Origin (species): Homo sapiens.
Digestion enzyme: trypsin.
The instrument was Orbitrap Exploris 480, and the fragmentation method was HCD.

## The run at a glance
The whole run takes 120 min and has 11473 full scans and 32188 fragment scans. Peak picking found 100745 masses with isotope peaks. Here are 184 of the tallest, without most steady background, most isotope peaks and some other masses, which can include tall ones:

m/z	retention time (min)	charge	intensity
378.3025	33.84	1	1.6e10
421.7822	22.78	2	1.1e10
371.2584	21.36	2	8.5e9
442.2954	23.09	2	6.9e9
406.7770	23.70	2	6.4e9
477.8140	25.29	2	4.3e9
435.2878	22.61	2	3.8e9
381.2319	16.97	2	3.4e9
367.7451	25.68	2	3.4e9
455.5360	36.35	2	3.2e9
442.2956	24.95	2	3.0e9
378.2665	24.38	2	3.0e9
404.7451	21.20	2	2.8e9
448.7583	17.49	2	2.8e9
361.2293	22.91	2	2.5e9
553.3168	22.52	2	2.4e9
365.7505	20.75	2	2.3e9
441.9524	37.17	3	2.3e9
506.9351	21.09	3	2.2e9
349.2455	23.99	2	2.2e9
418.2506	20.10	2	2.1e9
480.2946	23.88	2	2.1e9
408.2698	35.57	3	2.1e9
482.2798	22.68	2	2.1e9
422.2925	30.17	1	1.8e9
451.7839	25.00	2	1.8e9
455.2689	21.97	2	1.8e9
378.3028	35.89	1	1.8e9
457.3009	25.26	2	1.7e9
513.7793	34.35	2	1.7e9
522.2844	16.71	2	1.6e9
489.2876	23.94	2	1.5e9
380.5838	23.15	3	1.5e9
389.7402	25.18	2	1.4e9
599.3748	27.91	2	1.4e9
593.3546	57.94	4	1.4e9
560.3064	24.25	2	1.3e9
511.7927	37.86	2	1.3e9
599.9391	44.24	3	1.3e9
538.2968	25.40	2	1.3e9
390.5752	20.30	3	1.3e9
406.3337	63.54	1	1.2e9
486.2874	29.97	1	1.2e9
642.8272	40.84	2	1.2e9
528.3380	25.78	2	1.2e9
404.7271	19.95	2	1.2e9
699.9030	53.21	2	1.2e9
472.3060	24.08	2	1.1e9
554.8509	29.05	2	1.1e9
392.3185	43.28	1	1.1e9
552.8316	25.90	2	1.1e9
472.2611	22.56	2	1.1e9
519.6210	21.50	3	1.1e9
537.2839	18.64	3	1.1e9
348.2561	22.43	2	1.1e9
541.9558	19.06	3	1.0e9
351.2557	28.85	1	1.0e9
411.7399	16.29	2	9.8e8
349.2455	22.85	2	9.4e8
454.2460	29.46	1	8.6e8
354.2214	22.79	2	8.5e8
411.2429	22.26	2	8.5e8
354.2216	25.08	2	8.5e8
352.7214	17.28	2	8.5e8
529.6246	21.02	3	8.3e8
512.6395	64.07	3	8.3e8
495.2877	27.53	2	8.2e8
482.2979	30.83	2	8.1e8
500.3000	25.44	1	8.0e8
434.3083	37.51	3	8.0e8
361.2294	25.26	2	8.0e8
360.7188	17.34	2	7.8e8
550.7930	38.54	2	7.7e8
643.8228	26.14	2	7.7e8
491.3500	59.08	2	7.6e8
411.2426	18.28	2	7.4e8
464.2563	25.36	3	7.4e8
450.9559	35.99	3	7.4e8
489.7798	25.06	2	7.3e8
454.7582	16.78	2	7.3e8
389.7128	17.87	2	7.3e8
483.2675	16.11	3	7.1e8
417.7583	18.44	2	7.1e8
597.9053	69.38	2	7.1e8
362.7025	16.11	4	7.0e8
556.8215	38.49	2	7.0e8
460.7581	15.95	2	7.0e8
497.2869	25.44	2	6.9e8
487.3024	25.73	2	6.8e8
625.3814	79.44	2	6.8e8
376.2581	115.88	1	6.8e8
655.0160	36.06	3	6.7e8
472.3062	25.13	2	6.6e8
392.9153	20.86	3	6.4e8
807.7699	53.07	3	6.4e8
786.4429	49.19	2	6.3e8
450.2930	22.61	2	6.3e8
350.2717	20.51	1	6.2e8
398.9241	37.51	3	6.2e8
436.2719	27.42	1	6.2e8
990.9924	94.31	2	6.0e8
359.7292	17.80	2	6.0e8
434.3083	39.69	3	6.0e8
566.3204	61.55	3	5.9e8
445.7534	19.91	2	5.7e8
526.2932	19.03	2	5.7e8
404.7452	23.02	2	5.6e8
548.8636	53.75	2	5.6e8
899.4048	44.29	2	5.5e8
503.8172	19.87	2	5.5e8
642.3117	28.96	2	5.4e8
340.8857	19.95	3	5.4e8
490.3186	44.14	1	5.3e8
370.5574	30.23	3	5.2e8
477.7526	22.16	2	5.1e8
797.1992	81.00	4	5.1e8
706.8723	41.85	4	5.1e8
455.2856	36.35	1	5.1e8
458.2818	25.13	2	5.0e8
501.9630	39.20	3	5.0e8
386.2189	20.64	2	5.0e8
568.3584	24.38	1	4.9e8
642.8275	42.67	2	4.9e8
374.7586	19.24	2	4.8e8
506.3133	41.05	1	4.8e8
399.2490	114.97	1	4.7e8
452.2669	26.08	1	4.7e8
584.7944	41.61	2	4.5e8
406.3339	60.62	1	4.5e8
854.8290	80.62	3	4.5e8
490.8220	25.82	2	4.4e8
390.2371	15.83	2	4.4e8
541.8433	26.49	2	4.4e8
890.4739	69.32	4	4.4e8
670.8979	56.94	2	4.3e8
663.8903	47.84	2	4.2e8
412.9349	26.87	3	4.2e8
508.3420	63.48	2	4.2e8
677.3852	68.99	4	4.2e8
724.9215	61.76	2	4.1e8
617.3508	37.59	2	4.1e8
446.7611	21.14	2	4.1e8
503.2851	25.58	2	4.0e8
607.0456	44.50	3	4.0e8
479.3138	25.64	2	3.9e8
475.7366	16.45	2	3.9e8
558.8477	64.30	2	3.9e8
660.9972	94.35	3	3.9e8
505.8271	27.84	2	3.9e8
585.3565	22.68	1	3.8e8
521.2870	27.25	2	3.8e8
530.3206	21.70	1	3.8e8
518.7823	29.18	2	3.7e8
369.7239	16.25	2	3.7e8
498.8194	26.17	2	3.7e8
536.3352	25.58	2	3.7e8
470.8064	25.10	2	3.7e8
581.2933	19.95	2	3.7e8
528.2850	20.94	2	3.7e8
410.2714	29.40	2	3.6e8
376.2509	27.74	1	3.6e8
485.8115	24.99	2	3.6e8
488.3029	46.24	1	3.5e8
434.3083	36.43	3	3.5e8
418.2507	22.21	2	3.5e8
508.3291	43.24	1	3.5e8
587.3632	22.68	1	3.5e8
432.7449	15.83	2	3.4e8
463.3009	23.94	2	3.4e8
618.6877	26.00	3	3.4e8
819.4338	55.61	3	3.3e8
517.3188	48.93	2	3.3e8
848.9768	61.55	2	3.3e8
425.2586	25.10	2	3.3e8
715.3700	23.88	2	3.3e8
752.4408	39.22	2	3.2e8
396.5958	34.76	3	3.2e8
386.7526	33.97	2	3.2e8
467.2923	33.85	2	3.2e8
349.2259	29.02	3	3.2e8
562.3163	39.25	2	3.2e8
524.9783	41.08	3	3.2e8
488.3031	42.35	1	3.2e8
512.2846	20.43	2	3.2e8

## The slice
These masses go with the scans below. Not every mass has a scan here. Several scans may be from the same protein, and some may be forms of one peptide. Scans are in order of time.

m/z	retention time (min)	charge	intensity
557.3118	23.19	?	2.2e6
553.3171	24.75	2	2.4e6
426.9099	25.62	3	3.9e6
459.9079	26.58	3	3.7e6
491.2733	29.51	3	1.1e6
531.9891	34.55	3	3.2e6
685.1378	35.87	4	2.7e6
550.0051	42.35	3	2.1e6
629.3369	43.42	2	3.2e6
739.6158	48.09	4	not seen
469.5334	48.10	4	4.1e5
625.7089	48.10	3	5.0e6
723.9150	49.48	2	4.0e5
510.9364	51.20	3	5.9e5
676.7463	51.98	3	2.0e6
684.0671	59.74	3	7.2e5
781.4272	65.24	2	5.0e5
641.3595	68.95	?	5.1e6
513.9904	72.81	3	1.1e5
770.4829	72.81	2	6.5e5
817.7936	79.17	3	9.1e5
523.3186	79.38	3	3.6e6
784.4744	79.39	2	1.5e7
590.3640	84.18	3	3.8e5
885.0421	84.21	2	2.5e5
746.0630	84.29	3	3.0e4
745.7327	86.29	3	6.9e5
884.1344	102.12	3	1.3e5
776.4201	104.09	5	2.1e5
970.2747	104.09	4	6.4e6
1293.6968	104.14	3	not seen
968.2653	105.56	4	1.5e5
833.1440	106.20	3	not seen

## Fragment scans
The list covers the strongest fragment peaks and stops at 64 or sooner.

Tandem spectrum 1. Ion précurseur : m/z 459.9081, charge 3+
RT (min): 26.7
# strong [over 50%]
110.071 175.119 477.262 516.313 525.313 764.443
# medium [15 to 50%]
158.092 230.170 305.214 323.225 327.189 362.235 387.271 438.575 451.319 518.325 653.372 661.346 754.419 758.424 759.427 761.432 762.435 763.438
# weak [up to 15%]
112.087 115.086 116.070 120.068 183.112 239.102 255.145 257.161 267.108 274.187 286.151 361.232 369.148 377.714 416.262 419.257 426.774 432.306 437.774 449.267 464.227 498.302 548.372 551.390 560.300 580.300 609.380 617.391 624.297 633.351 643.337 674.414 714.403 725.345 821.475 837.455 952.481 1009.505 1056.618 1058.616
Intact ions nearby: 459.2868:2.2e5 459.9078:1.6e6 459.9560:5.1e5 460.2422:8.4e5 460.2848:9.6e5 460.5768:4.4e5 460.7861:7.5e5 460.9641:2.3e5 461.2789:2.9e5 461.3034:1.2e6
Suggested sequence: [TMTpro]-GDM[Oxidation]THELVR [confident, 99%]
Fragment ions: 110.071 = immonium H | 112.087 = immonium R-NH3 | 158.092 = y1-NH3+ | 175.119 = y1+ | 257.161 = y2-NH3+ | 267.108 = internal HE | 274.187 = y2+ | 305.214 = tag ion | 327.189 = y5++ | 362.235 = b1+ | 377.714 = y6++ | 387.271 = y3+ | 438.575 = p-CH4SO+++ | 449.267 = a2+ | 477.262 = b2+ | 498.302 = y4-H2O+ | 516.313 = y4+ | 560.300 = b3-CH4SO+ | 624.297 = b3+ | 653.372 = y5+ | 661.346 = b4-CH4SO+ | 725.345 = b4+ | 754.419 = y6+ | 837.455 = y7-CH4SO+ | 952.481 = y8-CH4SO+

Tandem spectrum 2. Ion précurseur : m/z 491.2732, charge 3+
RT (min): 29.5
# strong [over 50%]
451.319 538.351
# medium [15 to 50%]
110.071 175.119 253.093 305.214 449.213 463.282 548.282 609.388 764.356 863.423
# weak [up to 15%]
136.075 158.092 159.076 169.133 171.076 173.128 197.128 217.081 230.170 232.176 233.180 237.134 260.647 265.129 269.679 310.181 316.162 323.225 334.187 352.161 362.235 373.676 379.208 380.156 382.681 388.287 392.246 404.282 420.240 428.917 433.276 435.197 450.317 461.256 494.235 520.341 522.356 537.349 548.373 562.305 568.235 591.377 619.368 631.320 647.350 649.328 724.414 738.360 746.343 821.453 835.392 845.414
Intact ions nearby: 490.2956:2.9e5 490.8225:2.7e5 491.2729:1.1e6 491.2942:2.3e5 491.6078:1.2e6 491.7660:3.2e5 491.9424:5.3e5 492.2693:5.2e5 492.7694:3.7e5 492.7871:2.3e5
Suggested sequence: [TMTpro]-DSC[Carbamidomethyl]PAVSK[TMTpro] [likely, 70%]
Fragment ions: 269.679 = y2++ | 305.214 = tag ion | 392.246 = a1+ | 420.240 = b1+ | 451.319 = y1+ | 520.341 = y2-H2O+ | 538.351 = y2+ | 746.343 = b4-H2O+ | 764.356 = b4+ | 835.392 = b5+

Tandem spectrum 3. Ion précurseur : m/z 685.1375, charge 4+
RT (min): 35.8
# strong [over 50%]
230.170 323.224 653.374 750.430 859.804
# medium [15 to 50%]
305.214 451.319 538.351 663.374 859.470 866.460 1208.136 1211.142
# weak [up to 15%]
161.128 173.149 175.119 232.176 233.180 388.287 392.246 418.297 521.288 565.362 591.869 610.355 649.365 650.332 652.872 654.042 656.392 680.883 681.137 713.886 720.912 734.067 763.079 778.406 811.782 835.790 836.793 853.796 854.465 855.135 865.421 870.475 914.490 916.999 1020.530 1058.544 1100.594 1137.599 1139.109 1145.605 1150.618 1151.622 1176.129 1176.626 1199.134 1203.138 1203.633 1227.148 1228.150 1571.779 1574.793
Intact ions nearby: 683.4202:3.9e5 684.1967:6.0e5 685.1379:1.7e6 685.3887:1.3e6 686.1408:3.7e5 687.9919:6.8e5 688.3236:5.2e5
Suggested sequence: [TMTpro]-SEENTK[TMTpro]EEK[TMTpro]PDSK[TMTpro] [confident, 99%]
Fragment ions: 305.214 = tag ion | 392.246 = b1+ | 451.319 = y1+ | 521.288 = b2+ | 538.351 = y2+ | 591.869 = y5++ | 649.365 = b6++ | 650.332 = b3+ | 653.374 = y3+ | 656.392 = y6++ | 663.374 = b9+++ | 680.883 = p-NH3++++ | 681.137 = p-NH3++++ M+1 | 713.886 = b7++ | 720.912 = y7++ | 734.067 = b11+++ | 750.430 = y4+ | 763.079 = b12+++ | 778.406 = b8++ | 865.421 = b5+ | 1100.594 = b11++

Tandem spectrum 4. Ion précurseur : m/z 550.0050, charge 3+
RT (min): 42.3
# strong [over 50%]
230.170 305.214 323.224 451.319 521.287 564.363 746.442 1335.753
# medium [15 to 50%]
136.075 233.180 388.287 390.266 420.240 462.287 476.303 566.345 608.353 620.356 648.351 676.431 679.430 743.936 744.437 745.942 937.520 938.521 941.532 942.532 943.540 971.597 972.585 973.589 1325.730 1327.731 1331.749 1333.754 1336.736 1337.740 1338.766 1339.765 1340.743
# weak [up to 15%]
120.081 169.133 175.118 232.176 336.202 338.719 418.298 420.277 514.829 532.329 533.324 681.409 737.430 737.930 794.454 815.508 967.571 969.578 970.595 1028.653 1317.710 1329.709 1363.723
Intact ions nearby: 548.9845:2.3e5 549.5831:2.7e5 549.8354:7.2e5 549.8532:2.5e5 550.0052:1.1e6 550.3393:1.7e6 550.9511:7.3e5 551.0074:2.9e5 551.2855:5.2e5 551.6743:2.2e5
Suggested sequence: [TMTpro]-TDVPVRPQK[TMTpro] [probable, 95%]
Fragment ions: 305.214 = tag ion | 338.719 = y3++ | 451.319 = y1+ | 514.829 = y6++ | 521.287 = b2+ | 564.363 = y7++ | 620.356 = b3+ | 676.431 = y3+ | 815.508 = y4-NH3+ | 972.585 = b6+ | 973.589 = b6+ M+1 | 1028.653 = y6+

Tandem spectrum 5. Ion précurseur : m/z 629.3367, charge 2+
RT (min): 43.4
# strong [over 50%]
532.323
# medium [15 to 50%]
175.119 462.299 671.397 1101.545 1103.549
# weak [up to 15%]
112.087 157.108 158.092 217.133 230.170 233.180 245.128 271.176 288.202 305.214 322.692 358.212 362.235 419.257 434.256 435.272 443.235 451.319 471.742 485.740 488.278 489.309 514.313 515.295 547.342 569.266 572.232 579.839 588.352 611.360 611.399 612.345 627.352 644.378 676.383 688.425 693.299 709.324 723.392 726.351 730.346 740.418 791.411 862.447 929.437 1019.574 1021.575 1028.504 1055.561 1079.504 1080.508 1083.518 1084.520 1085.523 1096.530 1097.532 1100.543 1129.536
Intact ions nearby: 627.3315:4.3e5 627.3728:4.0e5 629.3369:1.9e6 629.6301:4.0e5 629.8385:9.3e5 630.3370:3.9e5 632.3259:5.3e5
Suggested sequence: [TMTpro]-GGC[Trioxidation]RPFLR [probable, 90%]
Fragment ions: 112.087 = immonium R-NH3 | 157.108 = y1-H2O+ | 158.092 = y1-NH3+ | 175.119 = y1+ | 217.133 = internal PF-CO | 245.128 = internal PF | 271.176 = y2-NH3+ | 288.202 = y2+ | 305.214 = tag ion | 358.212 = internal PFL | 362.235 = b1+ | 419.257 = b2+ | 435.272 = y3+ | 485.740 = b6++ | 514.313 = y4-H2O+ | 515.295 = y4-NH3+ | 532.323 = y4+ | 671.397 = y5-NH3+ | 688.425 = y5+ | 709.324 = b4-NH3+ | 726.351 = b4+

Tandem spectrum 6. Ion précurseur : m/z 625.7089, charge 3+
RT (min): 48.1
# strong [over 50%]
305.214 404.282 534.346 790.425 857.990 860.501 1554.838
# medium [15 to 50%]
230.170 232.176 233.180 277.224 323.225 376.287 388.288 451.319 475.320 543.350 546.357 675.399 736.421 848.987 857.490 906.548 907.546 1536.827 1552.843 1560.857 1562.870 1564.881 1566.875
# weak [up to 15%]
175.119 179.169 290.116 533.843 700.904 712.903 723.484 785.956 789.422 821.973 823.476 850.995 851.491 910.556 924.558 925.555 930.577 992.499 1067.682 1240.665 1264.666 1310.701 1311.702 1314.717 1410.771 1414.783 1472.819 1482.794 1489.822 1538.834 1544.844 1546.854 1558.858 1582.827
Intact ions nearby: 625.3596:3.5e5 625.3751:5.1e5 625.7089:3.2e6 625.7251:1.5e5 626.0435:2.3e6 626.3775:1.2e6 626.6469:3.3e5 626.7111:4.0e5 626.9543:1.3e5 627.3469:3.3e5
Suggested sequence: [TMTpro]-VAAEDW[Oxidation]K[TMTpro]K[TMTpro] [probable, 90%]
Fragment ions: 305.214 = tag ion | 376.287 = a1+ | 404.282 = b1+ | 451.319 = y1+ | 475.320 = b2+ | 543.350 = y3++ | 546.357 = b3+ | 675.399 = b4+ | 700.904 = y6++ | 712.903 = b7++ | 736.421 = y7++ | 790.425 = b5+ | 992.499 = b6+ | 1067.682 = y3-H2O+

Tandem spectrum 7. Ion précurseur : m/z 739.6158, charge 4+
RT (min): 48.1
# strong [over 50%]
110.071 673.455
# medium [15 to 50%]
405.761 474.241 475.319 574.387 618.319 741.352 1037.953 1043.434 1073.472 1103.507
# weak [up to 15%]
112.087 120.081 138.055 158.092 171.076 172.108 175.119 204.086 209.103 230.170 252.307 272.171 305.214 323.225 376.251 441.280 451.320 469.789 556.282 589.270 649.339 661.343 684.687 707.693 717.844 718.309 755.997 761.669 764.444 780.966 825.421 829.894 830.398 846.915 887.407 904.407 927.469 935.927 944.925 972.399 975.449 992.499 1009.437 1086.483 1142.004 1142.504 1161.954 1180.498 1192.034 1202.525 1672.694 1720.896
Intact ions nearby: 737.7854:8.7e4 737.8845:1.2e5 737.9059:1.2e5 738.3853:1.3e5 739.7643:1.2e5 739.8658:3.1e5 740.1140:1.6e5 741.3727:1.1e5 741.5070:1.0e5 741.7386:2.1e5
Suggested sequence: [TMTpro]-AVVVHAGEDDLGRGGN[Deamidated]QASVEN[Deamidated]GNAGR [probable, 95%]
Fragment ions: 110.071 = immonium H | 112.087 = immonium R-NH3 | 158.092 = y1-NH3+ | 175.119 = y1+ | 209.103 = internal HA | 305.214 = tag ion | 376.251 = b1+ | 405.761 = b5++ | 441.280 = b6++ | 469.789 = b7++ | 474.241 = y5+ | 475.319 = b2+ | 574.387 = b3+ | 589.270 = y6+ | 618.319 = b16+++ | 649.339 = b10++ | 673.455 = b4+ | 684.687 = b18+++ | 718.309 = y7+ | 761.669 = y23+++ | 829.894 = y17++ | 830.398 = y17++ M+1 | 887.407 = y18++ | 904.407 = y9+ | 944.925 = y19++ | 975.449 = y10+ | 1009.437 = y20++ | 1037.953 = y21++ | 1073.472 = y22++ | 1086.483 = y11-NH3+ | 1103.507 = y11+ | 1142.004 = y23++ | 1142.504 = y23++ M+1 | 1720.896 = b15-NH3+

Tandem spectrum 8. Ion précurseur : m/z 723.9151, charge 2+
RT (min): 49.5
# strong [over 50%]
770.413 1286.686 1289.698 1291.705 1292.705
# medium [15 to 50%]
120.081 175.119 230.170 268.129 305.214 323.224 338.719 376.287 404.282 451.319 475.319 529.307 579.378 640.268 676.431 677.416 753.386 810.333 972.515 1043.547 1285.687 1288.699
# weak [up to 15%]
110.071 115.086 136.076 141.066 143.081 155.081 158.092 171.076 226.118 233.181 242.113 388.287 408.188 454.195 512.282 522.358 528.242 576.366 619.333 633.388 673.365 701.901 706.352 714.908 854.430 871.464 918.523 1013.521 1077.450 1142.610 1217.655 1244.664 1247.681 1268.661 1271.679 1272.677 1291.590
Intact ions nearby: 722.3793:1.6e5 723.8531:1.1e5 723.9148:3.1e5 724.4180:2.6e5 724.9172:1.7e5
Suggested sequence: [TMTpro]-VATTPGSPSLGR [confident, 99%]
Fragment ions: 158.092 = y1-NH3+ | 175.119 = y1+ | 242.113 = internal PGS | 305.214 = tag ion | 376.287 = a1+ | 404.282 = b1+ | 475.319 = b2+ | 512.282 = y5-NH3+ | 529.307 = y5+ | 576.366 = b3+ | 673.365 = y7+ | 677.416 = b4+ | 714.908 = p-H2O++ | 753.386 = y8-NH3+ | 770.413 = y8+ | 854.430 = y9-NH3+ | 871.464 = y9+ | 918.523 = b7+ | 972.515 = y10+ | 1043.547 = y11+

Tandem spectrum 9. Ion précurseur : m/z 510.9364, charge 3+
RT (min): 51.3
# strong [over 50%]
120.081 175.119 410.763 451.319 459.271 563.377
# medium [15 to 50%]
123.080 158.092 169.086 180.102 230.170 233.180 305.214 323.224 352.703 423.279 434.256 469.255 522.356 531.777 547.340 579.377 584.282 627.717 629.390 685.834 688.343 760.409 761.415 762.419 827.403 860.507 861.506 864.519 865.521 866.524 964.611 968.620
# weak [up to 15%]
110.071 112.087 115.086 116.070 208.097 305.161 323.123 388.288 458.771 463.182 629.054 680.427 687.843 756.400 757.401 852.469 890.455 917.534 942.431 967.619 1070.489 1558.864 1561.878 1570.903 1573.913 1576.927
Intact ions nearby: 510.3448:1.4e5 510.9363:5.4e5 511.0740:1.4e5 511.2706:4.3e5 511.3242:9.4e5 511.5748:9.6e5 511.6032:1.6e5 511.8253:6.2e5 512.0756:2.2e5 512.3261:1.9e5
Suggested sequence: [TMTpro]-RQDGSVDFFR [confident, 99%]
Fragment ions: 112.087 = immonium R-NH3 | 120.081 = immonium F | 158.092 = y1-NH3+ | 175.119 = y1+ | 305.161 = y2-NH3+ | 305.214 = tag ion | 352.703 = b3++ | 469.255 = y3+ | 531.777 = b7++ | 584.282 = y4+ | 761.415 = b4+ | 827.403 = y7+ | 942.431 = y8+ | 1070.489 = y9+

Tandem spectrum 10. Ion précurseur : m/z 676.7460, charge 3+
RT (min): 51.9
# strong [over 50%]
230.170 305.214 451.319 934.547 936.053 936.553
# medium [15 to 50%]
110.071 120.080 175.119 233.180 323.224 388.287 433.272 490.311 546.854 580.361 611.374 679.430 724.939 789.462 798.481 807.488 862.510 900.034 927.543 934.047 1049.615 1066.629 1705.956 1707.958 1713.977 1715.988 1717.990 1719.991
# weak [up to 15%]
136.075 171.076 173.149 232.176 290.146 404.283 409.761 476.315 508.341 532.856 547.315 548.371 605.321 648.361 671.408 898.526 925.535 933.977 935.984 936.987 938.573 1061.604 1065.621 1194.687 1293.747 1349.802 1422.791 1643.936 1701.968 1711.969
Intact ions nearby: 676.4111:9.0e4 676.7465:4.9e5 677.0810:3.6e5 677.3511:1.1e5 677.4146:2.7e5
Suggested sequence: [TMTpro]-QNK[TMTpro]LEQVEK[TMTpro] [confident, 99%]
Fragment ions: 305.214 = tag ion | 433.272 = b1+ | 451.319 = y1+ | 490.311 = b3++ | 546.854 = b4++ | 547.315 = b2+ | 580.361 = y2+ | 611.374 = b5++ | 679.430 = y3+ | 724.939 = b7++ | 789.462 = b8++ | 798.481 = y8++ | 807.488 = y4+ | 1049.615 = y6+ | 1349.802 = b6+

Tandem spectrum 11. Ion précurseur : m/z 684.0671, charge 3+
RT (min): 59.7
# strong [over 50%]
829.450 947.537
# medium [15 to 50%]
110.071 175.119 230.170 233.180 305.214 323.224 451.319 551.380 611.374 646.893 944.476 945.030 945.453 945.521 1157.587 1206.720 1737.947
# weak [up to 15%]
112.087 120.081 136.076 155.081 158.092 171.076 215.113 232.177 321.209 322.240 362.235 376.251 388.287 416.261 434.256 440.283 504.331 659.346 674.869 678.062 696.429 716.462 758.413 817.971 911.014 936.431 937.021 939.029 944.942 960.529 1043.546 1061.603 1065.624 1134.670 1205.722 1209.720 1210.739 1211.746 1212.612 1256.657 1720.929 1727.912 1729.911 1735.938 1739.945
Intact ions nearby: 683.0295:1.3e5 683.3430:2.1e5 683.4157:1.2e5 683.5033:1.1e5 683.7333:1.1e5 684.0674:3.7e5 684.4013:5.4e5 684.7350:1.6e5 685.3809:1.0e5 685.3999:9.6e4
Suggested sequence: [TMTpro]-GK[TMTpro]VNVDAVGGEALGR [confident, 99%]
Fragment ions: 112.087 = immonium R-NH3 | 158.092 = y1-NH3+ | 175.119 = y1+ | 215.113 = y2-NH3+ | 305.214 = tag ion | 362.235 = b1+ | 416.261 = y4+ | 504.331 = b4++ | 611.374 = b6++ | 646.893 = b7++ | 659.346 = y7+ | 678.062 = p-H2O+++ | 696.429 = b8++ | 758.413 = y8+ | 817.971 = b11++ | 829.450 = y9+ | 944.476 = y10+ | 1043.546 = y11+ | 1157.587 = y12+ | 1256.657 = y13+

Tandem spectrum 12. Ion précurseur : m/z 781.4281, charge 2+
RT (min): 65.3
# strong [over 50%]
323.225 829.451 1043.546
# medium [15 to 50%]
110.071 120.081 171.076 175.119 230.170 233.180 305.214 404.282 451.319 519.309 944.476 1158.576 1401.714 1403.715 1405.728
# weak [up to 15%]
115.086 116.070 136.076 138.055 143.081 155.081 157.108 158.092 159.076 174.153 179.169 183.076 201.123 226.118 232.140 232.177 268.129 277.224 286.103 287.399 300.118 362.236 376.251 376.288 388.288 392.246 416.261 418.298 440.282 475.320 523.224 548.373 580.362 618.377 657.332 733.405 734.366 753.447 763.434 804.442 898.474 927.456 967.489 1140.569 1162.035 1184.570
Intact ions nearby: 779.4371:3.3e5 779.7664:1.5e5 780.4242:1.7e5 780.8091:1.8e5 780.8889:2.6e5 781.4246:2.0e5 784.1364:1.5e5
Compared with scan 11, this peptide measures about 488.34 Da lighter. Recurring here: that scan's y1+, y4+, y9+, y10+ and y11+.
Suggested sequence: [TMTpro]-VN[Deamidated]VDAVGGEALGR [confident, 99%]
Fragment ions: 157.108 = y1-H2O+ | 158.092 = y1-NH3+ | 175.119 = y1+ | 232.140 = y2+ | 305.214 = tag ion | 376.288 = a1+ | 404.282 = b1+ | 416.261 = y4+ | 519.309 = b2+ | 618.377 = b3+ | 733.405 = b4+ | 804.442 = b5+ | 829.451 = y9+ | 927.456 = y10-NH3+ | 944.476 = y10+ | 1043.546 = y11+ | 1140.569 = y12-H2O+ | 1158.576 = y12+

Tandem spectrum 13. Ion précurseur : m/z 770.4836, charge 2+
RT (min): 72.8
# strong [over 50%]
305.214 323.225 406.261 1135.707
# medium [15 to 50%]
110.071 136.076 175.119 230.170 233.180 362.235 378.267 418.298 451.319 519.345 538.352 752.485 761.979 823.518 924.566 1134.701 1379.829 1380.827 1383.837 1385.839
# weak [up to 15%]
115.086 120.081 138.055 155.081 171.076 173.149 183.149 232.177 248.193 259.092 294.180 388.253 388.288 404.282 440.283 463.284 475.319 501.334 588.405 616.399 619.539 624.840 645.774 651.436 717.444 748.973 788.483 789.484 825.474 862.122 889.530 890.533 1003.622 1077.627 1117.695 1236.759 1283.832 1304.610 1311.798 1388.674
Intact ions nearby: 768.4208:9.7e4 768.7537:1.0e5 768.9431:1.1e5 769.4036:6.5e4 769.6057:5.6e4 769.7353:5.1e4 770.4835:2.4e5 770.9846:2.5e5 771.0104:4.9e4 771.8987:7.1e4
Suggested sequence: [TMTpro]-TPLTATLSK[TMTpro] [confident, 98%]
Fragment ions: 305.214 = tag ion | 378.267 = a1+ | 406.261 = b1+ | 451.319 = y1+ | 475.319 = a2+ | 538.352 = y2+ | 588.405 = a3+ | 616.399 = b3+ | 651.436 = y3+ | 717.444 = b4+ | 752.485 = y4+ | 788.483 = b5+ | 789.484 = b5+ M+1 | 823.518 = y5+ | 889.530 = b6+ | 924.566 = y6+ | 1134.701 = y8+

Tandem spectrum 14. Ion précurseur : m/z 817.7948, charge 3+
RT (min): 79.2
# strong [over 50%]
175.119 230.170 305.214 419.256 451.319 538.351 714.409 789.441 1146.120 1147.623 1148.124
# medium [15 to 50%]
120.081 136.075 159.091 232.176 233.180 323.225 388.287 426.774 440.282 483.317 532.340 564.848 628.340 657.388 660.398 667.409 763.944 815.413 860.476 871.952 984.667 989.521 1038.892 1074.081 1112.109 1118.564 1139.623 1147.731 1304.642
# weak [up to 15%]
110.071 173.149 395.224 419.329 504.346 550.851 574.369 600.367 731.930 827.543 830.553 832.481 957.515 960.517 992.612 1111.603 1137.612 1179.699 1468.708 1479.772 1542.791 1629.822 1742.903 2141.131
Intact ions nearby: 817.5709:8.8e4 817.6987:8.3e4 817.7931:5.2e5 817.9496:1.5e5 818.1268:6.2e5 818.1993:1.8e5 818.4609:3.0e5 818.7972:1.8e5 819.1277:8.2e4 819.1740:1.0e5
Suggested sequence: unassigned

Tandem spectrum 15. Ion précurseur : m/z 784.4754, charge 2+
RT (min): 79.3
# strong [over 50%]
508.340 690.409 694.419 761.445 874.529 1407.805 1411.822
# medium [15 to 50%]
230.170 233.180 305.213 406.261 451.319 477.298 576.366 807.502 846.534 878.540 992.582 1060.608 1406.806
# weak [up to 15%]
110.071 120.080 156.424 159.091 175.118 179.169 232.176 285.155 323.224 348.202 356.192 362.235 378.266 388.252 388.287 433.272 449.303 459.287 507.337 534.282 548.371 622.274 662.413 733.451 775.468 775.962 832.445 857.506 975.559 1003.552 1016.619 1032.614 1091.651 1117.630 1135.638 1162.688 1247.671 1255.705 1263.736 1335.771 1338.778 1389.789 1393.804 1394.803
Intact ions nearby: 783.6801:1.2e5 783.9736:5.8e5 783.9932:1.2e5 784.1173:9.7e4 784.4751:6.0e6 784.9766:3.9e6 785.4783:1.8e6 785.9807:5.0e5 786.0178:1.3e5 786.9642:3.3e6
Suggested sequence: [TMTpro]-TAVNALWGK[TMTpro] [confident, 99%]
Fragment ions: 159.091 = immonium W | 285.155 = internal AVN | 305.213 = tag ion | 356.192 = internal AVNA | 378.266 = a1+ | 406.261 = b1+ | 449.303 = a2+ | 451.319 = y1+ | 459.287 = b2-H2O+ | 477.298 = b2+ | 508.340 = y2+ | 548.371 = a3+ | 576.366 = b3+ | 662.413 = a4+ | 690.409 = b4+ | 694.419 = y3+ | 733.451 = a5+ | 761.445 = b5+ | 775.468 = p-H2O++ | 775.962 = p-NH3++ | 807.502 = y4+ | 846.534 = a6+ | 857.506 = b6-NH3+ | 874.529 = b6+ | 878.540 = y5+ | 975.559 = y6-NH3+ | 992.582 = y6+ | 1032.614 = a7+ | 1060.608 = b7+ | 1091.651 = y7+ | 1117.630 = b8+ | 1162.688 = y8+

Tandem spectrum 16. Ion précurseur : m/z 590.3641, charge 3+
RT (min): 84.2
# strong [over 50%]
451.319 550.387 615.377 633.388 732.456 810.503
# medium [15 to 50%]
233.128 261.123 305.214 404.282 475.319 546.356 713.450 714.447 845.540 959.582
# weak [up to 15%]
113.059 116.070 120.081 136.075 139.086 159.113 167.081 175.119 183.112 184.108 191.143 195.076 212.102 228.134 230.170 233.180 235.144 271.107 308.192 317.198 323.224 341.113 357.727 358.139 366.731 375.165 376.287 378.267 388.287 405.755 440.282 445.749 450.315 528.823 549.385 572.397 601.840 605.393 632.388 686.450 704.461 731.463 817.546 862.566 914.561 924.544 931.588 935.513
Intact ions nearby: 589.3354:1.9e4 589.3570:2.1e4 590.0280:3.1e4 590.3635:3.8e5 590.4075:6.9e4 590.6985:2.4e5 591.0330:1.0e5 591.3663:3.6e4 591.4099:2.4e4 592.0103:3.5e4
Suggested sequence: [TMTpro]-VAASVLNPYVK[TMTpro] [confident, 99%]
Fragment ions: 136.075 = immonium Y | 184.108 = internal NP-CO | 212.102 = internal NP | 228.134 = internal LN | 233.128 = internal PY-CO | 261.123 = internal PY | 305.214 = tag ion | 375.165 = internal NPY | 376.287 = a1+ | 404.282 = b1+ | 405.755 = y4++ | 451.319 = y1+ | 475.319 = b2+ | 546.356 = b3+ | 550.387 = y2+ | 605.393 = a4+ | 615.377 = b4-H2O+ | 633.388 = b4+ | 704.461 = a5+ | 713.450 = y3+ | 714.447 = b5-H2O+ | 732.456 = b5+ | 810.503 = y4+ | 817.546 = a6+ | 845.540 = b6+ | 924.544 = y5+ | 931.588 = a7+ | 959.582 = b7+

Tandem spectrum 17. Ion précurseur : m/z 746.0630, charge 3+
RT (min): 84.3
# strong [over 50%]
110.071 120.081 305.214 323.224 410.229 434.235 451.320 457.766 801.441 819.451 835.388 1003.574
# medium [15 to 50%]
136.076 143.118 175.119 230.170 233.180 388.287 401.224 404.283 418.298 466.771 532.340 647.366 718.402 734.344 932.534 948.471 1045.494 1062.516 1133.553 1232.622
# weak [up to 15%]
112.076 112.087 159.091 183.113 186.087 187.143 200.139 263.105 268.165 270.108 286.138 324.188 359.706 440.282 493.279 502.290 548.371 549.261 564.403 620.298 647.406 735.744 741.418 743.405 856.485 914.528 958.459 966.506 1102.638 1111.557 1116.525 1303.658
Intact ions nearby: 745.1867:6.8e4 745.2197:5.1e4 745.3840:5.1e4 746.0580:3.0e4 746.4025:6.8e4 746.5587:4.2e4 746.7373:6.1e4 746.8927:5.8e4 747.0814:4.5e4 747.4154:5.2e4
Suggested sequence: [TMTpro]-VQN[Deamidated]ATLAVANITNADSATR picked at isotope +1 [probable, 90%]
Fragment ions: 112.087 = immonium R-NH3 | 175.119 = y1+ | 186.087 = internal AN | 305.214 = tag ion | 404.283 = b1+ | 434.235 = y4+ | 532.340 = b2+ | 549.261 = y5+ | 620.298 = y6+ | 647.366 = b3+ | 718.402 = b4+ | 734.344 = y7+ | 801.441 = b5-H2O+ | 819.451 = b5+ | 835.388 = y8+ | 914.528 = b6-H2O+ | 932.534 = b6+ | 948.471 = y9+ | 1003.574 = b7+ | 1045.494 = y10-NH3+ | 1062.516 = y10+ | 1102.638 = b8+ | 1116.525 = y11-NH3+ | 1133.553 = y11+ | 1232.622 = y12+ | 1303.658 = y13+

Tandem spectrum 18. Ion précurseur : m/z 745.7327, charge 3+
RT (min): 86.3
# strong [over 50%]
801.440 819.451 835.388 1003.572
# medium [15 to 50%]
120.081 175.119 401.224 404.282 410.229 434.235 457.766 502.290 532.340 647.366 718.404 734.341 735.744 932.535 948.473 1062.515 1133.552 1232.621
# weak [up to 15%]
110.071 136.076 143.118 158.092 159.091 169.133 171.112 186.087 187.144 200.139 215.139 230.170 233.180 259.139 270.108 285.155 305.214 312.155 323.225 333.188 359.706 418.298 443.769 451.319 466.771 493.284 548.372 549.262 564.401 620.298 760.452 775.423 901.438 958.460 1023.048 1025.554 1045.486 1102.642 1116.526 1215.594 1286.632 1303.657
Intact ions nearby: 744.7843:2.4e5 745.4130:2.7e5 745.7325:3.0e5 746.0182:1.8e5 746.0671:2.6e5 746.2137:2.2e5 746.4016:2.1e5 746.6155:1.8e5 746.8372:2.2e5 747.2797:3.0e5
Suggested sequence: [TMTpro]-VQN[Deamidated]ATLAVANITNADSATR [confident, 98%]
Fragment ions: 143.118 = internal AV-CO | 158.092 = y1-NH3+ | 171.112 = internal AV | 175.119 = y1+ | 186.087 = internal AN | 187.144 = internal TL-CO | 215.139 = internal TL | 259.139 = y2-NH3+ | 285.155 = internal VAN | 305.214 = tag ion | 404.282 = b1+ | 434.235 = y4+ | 532.340 = b2+ | 549.262 = y5+ | 620.298 = y6+ | 647.366 = b3+ | 718.404 = b4+ | 734.341 = y7+ | 801.440 = b5-H2O+ | 819.451 = b5+ | 835.388 = y8+ | 932.535 = b6+ | 948.473 = y9+ | 1003.572 = b7+ | 1045.486 = y10-NH3+ | 1062.515 = y10+ | 1102.642 = b8+ | 1116.526 = y11-NH3+ | 1133.552 = y11+ | 1215.594 = y12-NH3+ | 1232.621 = y12+ | 1286.632 = y13-NH3+ | 1303.657 = y13+

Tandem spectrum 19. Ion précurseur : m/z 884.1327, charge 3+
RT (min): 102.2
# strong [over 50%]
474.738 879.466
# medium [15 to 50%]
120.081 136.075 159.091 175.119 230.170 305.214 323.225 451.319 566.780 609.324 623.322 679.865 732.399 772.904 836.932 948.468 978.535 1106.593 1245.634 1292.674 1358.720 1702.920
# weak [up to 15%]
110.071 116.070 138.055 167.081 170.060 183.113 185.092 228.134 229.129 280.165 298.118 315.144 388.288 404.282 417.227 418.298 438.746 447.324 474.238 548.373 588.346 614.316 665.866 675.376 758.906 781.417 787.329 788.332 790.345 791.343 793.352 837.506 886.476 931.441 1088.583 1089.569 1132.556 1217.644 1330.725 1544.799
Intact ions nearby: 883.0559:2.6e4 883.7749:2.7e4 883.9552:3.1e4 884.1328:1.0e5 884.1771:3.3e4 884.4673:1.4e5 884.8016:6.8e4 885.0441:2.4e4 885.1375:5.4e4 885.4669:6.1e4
Suggested sequence: [TMTpro]-NREEDPSLLWQVFGSATGLAR [confident, 99%]
Fragment ions: 120.081 = immonium F | 159.091 = immonium W | 167.081 = internal PS-H2O | 175.119 = y1+ | 185.092 = internal PS | 228.134 = internal QV | 229.129 = y2-NH3+ | 305.214 = tag ion | 315.144 = internal WQ | 417.227 = b4++ | 474.738 = b5++ | 566.780 = b7++ | 588.346 = y6+ | 614.316 = b8-H2O++ | 623.322 = b8++ | 675.376 = y7+ | 679.865 = b9++ | 732.399 = y8+ | 772.904 = b10++ | 836.932 = b11++ | 879.466 = y9+ | 931.441 = b5-NH3+ | 948.468 = b5+ | 978.535 = y10+ | 1088.583 = y11-H2O+ | 1089.569 = y11-NH3+ | 1106.593 = y11+ | 1132.556 = b7+ | 1217.644 = a8+ | 1245.634 = b8+ | 1292.674 = y12+ | 1330.725 = a9+ | 1358.720 = b9+ | 1544.799 = b10+ | 1702.920 = y16+

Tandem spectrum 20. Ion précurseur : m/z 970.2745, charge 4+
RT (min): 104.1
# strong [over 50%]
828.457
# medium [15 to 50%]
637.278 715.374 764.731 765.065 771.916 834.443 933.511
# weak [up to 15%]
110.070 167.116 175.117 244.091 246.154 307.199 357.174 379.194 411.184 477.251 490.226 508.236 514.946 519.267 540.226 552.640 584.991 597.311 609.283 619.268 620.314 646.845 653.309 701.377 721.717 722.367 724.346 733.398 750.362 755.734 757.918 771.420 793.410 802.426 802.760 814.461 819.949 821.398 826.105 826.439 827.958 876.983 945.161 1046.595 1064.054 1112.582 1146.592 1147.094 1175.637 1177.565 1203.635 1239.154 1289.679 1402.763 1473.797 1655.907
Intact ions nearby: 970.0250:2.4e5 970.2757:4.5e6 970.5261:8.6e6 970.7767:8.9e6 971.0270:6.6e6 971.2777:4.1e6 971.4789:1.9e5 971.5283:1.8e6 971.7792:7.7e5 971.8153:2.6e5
Suggested sequence: [TMTpro]-SGNTFRPEVHLLPPPSEELALNELVTLTC[Carbamidomethyl]LAR [confident, 99%]
Fragment ions: 110.070 = immonium H | 175.117 = y1+ | 244.091 = internal NE | 246.154 = y2+ | 357.174 = internal LNE | 379.194 = internal PPPS | 411.184 = internal PPSE | 477.251 = b10+++ | 508.236 = internal PPPSE | 514.946 = b11+++ | 519.267 = y4+ | 540.226 = internal PPSEE | 552.640 = b12+++ | 584.991 = b13+++ | 597.311 = b8++ | 620.314 = y5+ | 637.278 = internal PPPSEE | 646.845 = b9++ | 653.309 = internal PPSEEL | 715.374 = b10++ | 721.717 = b17+++ | 733.398 = y6+ | 764.731 = b18+++ | 765.065 = b18+++ M+1 | 771.916 = b11++ | 793.410 = b5-H2O+ | 802.426 = b19+++ | 802.760 = b19+++ M+1 | 819.949 = b12-NH3++ | 826.105 = b20+++ | 826.439 = b20+++ M+1 | 828.457 = b12++ | 834.443 = y7+ | 876.983 = b13++ | 933.511 = y8+ | 1046.595 = y9+ | 1146.592 = b18++ | 1147.094 = b18++ M+1 | 1175.637 = y10+ | 1289.679 = y11+ | 1402.763 = y12+ | 1473.797 = y13+ | 1655.907 = b12+

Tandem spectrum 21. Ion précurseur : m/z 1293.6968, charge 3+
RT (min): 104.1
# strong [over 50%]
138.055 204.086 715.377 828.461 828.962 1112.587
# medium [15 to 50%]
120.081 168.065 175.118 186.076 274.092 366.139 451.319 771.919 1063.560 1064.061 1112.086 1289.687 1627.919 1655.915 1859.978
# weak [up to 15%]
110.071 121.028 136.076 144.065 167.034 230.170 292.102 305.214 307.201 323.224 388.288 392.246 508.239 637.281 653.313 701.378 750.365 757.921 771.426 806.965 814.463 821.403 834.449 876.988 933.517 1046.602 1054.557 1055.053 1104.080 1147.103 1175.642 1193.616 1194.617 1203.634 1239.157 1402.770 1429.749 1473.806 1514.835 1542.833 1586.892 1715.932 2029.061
Suggested sequence: [TMTpro]-SGNTFRPEVHLLPPPSEELALNELVTLTC[Carbamidomethyl]LAR picked at isotope +1 [confident, 99%]
Fragment ions: 110.071 = immonium H | 120.081 = immonium F | 175.118 = y1+ | 305.214 = tag ion | 392.246 = b1+ | 508.239 = internal PPPSE | 637.281 = internal PPPSEE | 653.313 = internal PPSEEL | 715.377 = b10++ | 771.919 = b11++ | 828.461 = b12++ | 828.962 = b12++ M+1 | 834.449 = y7+ | 876.988 = b13++ | 933.517 = y8+ | 1046.602 = y9+ | 1054.557 = y19-H2O++ | 1055.053 = y19-NH3++ | 1063.560 = y19++ | 1064.061 = y19++ M+1 | 1112.086 = y20++ | 1112.587 = y20++ M+1 | 1175.642 = y10+ | 1193.616 = b8+ | 1194.617 = b19-NH3++ | 1289.687 = y11+ | 1402.770 = y12+ | 1429.749 = b10+ | 1473.806 = y13+ | 1514.835 = a11+ | 1542.833 = b11+ | 1586.892 = y14+ | 1627.919 = a12+ | 1655.915 = b12+ | 1715.932 = y15+ | 2029.061 = y18+

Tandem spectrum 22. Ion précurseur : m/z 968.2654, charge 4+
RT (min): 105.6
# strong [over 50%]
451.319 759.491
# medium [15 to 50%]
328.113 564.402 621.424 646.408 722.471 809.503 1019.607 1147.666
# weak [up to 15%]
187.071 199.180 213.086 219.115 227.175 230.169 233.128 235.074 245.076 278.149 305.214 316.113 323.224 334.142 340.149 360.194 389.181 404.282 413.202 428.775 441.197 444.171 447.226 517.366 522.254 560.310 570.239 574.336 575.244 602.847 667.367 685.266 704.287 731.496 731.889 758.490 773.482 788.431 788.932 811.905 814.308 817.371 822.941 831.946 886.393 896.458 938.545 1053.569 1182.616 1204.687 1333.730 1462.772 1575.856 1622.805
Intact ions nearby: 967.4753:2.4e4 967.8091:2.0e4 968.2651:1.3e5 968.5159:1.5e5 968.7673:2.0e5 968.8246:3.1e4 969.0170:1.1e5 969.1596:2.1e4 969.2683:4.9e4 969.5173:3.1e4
Suggested sequence: [TMTpro]-VLELPYQGEELSM[Oxidation]VILLPDDIEDESTGLK[TMTpro] [confident, 99%]
Fragment ions: 187.071 = internal GE | 199.180 = internal IL-CO | 213.086 = internal PD | 227.175 = internal IL | 235.074 = internal SM[Oxidation] | 245.076 = internal ED | 305.214 = tag ion | 316.113 = internal GEE | 328.113 = internal PDD | 334.142 = internal SM[Oxidation]V | 360.194 = internal M[Oxidation]VI | 389.181 = internal PYQ | 404.282 = b1+ | 441.197 = internal LPDD | 444.171 = internal QGEE | 447.226 = internal LSM[Oxidation]V | 451.319 = y1+ | 517.366 = b2+ | 564.402 = y2+ | 570.239 = internal PDDIE | 575.244 = internal PYQGE | 621.424 = y3+ | 646.408 = b3+ | 685.266 = internal PDDIED | 704.287 = internal PYQGEE | 722.471 = y4+ | 731.496 = a4+ | 759.491 = b4+ | 809.503 = y5+ | 811.905 = y12++ | 938.545 = y6+ | 1019.607 = b6+ | 1053.569 = y7+ | 1147.666 = b7+ | 1182.616 = y8+ | 1204.687 = b8+ | 1333.730 = b9+ | 1462.772 = b10+ | 1575.856 = b11+ | 1622.805 = y12+

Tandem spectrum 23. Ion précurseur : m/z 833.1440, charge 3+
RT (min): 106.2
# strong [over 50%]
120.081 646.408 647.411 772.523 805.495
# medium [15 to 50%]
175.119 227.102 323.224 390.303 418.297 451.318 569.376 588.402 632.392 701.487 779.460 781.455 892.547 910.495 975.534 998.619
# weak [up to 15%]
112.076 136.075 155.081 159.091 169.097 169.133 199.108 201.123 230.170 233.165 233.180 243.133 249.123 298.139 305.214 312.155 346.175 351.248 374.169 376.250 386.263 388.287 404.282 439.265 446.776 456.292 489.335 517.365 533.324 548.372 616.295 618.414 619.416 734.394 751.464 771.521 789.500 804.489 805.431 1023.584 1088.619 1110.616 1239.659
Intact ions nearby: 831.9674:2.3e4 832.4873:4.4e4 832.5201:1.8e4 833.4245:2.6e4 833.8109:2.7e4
Suggested sequence: [TMTpro]-ALVLAPEFLESLEPDLPALR [confident, 99%]
Fragment ions: 120.081 = immonium F | 175.119 = y1+ | 298.139 = internal APE | 305.214 = tag ion | 374.169 = internal PEF | 376.250 = b1+ | 439.265 = y4-NH3+ | 456.292 = y4+ | 489.335 = b2+ | 569.376 = y5+ | 588.402 = b3+ | 616.295 = internal PEFLE | 701.487 = b4+ | 772.523 = b5+ | 781.455 = y7+ | 910.495 = y8+ | 998.619 = b7+ | 1023.584 = y9+ | 1110.616 = y10+ | 1239.659 = y11+

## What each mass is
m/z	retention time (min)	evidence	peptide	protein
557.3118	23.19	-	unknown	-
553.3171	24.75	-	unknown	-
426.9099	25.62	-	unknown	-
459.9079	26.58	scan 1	[TMTpro]-GDM[Oxidation]THELVR	TNS1
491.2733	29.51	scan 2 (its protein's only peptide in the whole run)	[TMTpro]-DSC[Carbamidomethyl]PAVSK[TMTpro] (uncertain)	REV3L, if the peptide is right (rests on one peptide)
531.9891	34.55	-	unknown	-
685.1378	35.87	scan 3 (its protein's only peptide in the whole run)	[TMTpro]-SEENTK[TMTpro]EEK[TMTpro]PDSK[TMTpro]	ST13 (or a close relative) (rests on one peptide)
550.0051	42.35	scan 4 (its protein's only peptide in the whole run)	[TMTpro]-TDVPVRPQK[TMTpro]	ITIH5 (rests on one peptide)
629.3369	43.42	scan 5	[TMTpro]-GGC[Trioxidation]RPFLR	TNS1
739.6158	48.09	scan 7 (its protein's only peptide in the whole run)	[TMTpro]-AVVVHAGEDDLGRGGN[Deamidated]QASVEN[Deamidated]GNAGR	SOD3 (rests on one peptide)
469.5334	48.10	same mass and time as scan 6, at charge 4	[TMTpro]-VAAEDW[Oxidation]K[TMTpro]K[TMTpro]	IGHA1 (or a close relative)
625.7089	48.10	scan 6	[TMTpro]-VAAEDW[Oxidation]K[TMTpro]K[TMTpro]	IGHA1 (or a close relative)
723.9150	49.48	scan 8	[TMTpro]-VATTPGSPSLGR	TNS1
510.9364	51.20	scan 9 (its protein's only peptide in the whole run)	[TMTpro]-RQDGSVDFFR	FCN3 (rests on one peptide)
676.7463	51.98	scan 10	[TMTpro]-QNK[TMTpro]LEQVEK[TMTpro]	ATP5PO
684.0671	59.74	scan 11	[TMTpro]-GK[TMTpro]VNVDAVGGEALGR	HBD (or a close relative)
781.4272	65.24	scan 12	[TMTpro]-VN[Deamidated]VDAVGGEALGR	HBD (or a close relative)
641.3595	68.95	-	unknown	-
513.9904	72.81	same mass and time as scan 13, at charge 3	[TMTpro]-TPLTATLSK[TMTpro]	IGHA1
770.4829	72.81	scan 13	[TMTpro]-TPLTATLSK[TMTpro]	IGHA1
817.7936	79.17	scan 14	unknown	-
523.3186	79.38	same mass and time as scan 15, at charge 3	[TMTpro]-TAVNALWGK[TMTpro]	HBD (or a close relative)
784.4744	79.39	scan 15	[TMTpro]-TAVNALWGK[TMTpro]	HBD (or a close relative)
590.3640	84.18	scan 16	[TMTpro]-VAASVLNPYVK[TMTpro]	ATP5PO
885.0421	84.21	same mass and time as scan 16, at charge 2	[TMTpro]-VAASVLNPYVK[TMTpro]	ATP5PO
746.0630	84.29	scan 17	[TMTpro]-VQN[Deamidated]ATLAVANITNADSATR picked at isotope +1	STOM
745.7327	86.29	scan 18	[TMTpro]-VQN[Deamidated]ATLAVANITNADSATR	STOM
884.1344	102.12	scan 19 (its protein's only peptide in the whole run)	[TMTpro]-NREEDPSLLWQVFGSATGLAR	CACNA2D1 (rests on one peptide)
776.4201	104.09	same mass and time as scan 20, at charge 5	[TMTpro]-SGNTFRPEVHLLPPPSEELALNELVTLTC[Carbamidomethyl]LAR	IGHA1 (or a close relative)
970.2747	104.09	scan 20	[TMTpro]-SGNTFRPEVHLLPPPSEELALNELVTLTC[Carbamidomethyl]LAR	IGHA1 (or a close relative)
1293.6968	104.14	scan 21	[TMTpro]-SGNTFRPEVHLLPPPSEELALNELVTLTC[Carbamidomethyl]LAR picked at isotope +1	IGHA1 (or a close relative)
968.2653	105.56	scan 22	[TMTpro]-VLELPYQGEELSM[Oxidation]VILLPDDIEDESTGLK[TMTpro]	SERPINB1
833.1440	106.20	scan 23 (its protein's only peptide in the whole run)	[TMTpro]-ALVLAPEFLESLEPDLPALR	SLC27A3 (rests on one peptide)

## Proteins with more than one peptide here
- Scans 1, 5 and 8: 3 peptides of Tensin-1 (TNS1, Q9HBL0). These scans cover residues 326-333, 1367-1378 and 1621-1629 of its 1839 residues.
- Scans 6, 13, 20 and 21: 3 peptides of Immunoglobulin heavy constant alpha 1 (IGHA1, P01876). These scans cover residues 213-253 and 300-307 of its 398 residues. 2 of the peptides could also come from a close relative.
- Scans 10 and 16: 2 peptides of ATP synthase peripheral stalk subunit OSCP, mitochondrial (ATP5PO, P48047). These scans cover residues 52-60 and 74-84 of its 213 residues.
- Scans 11, 12 and 15: 3 peptides of Hemoglobin subunit delta (HBD, P02042). These scans cover residues 10-31 of its 147 residues.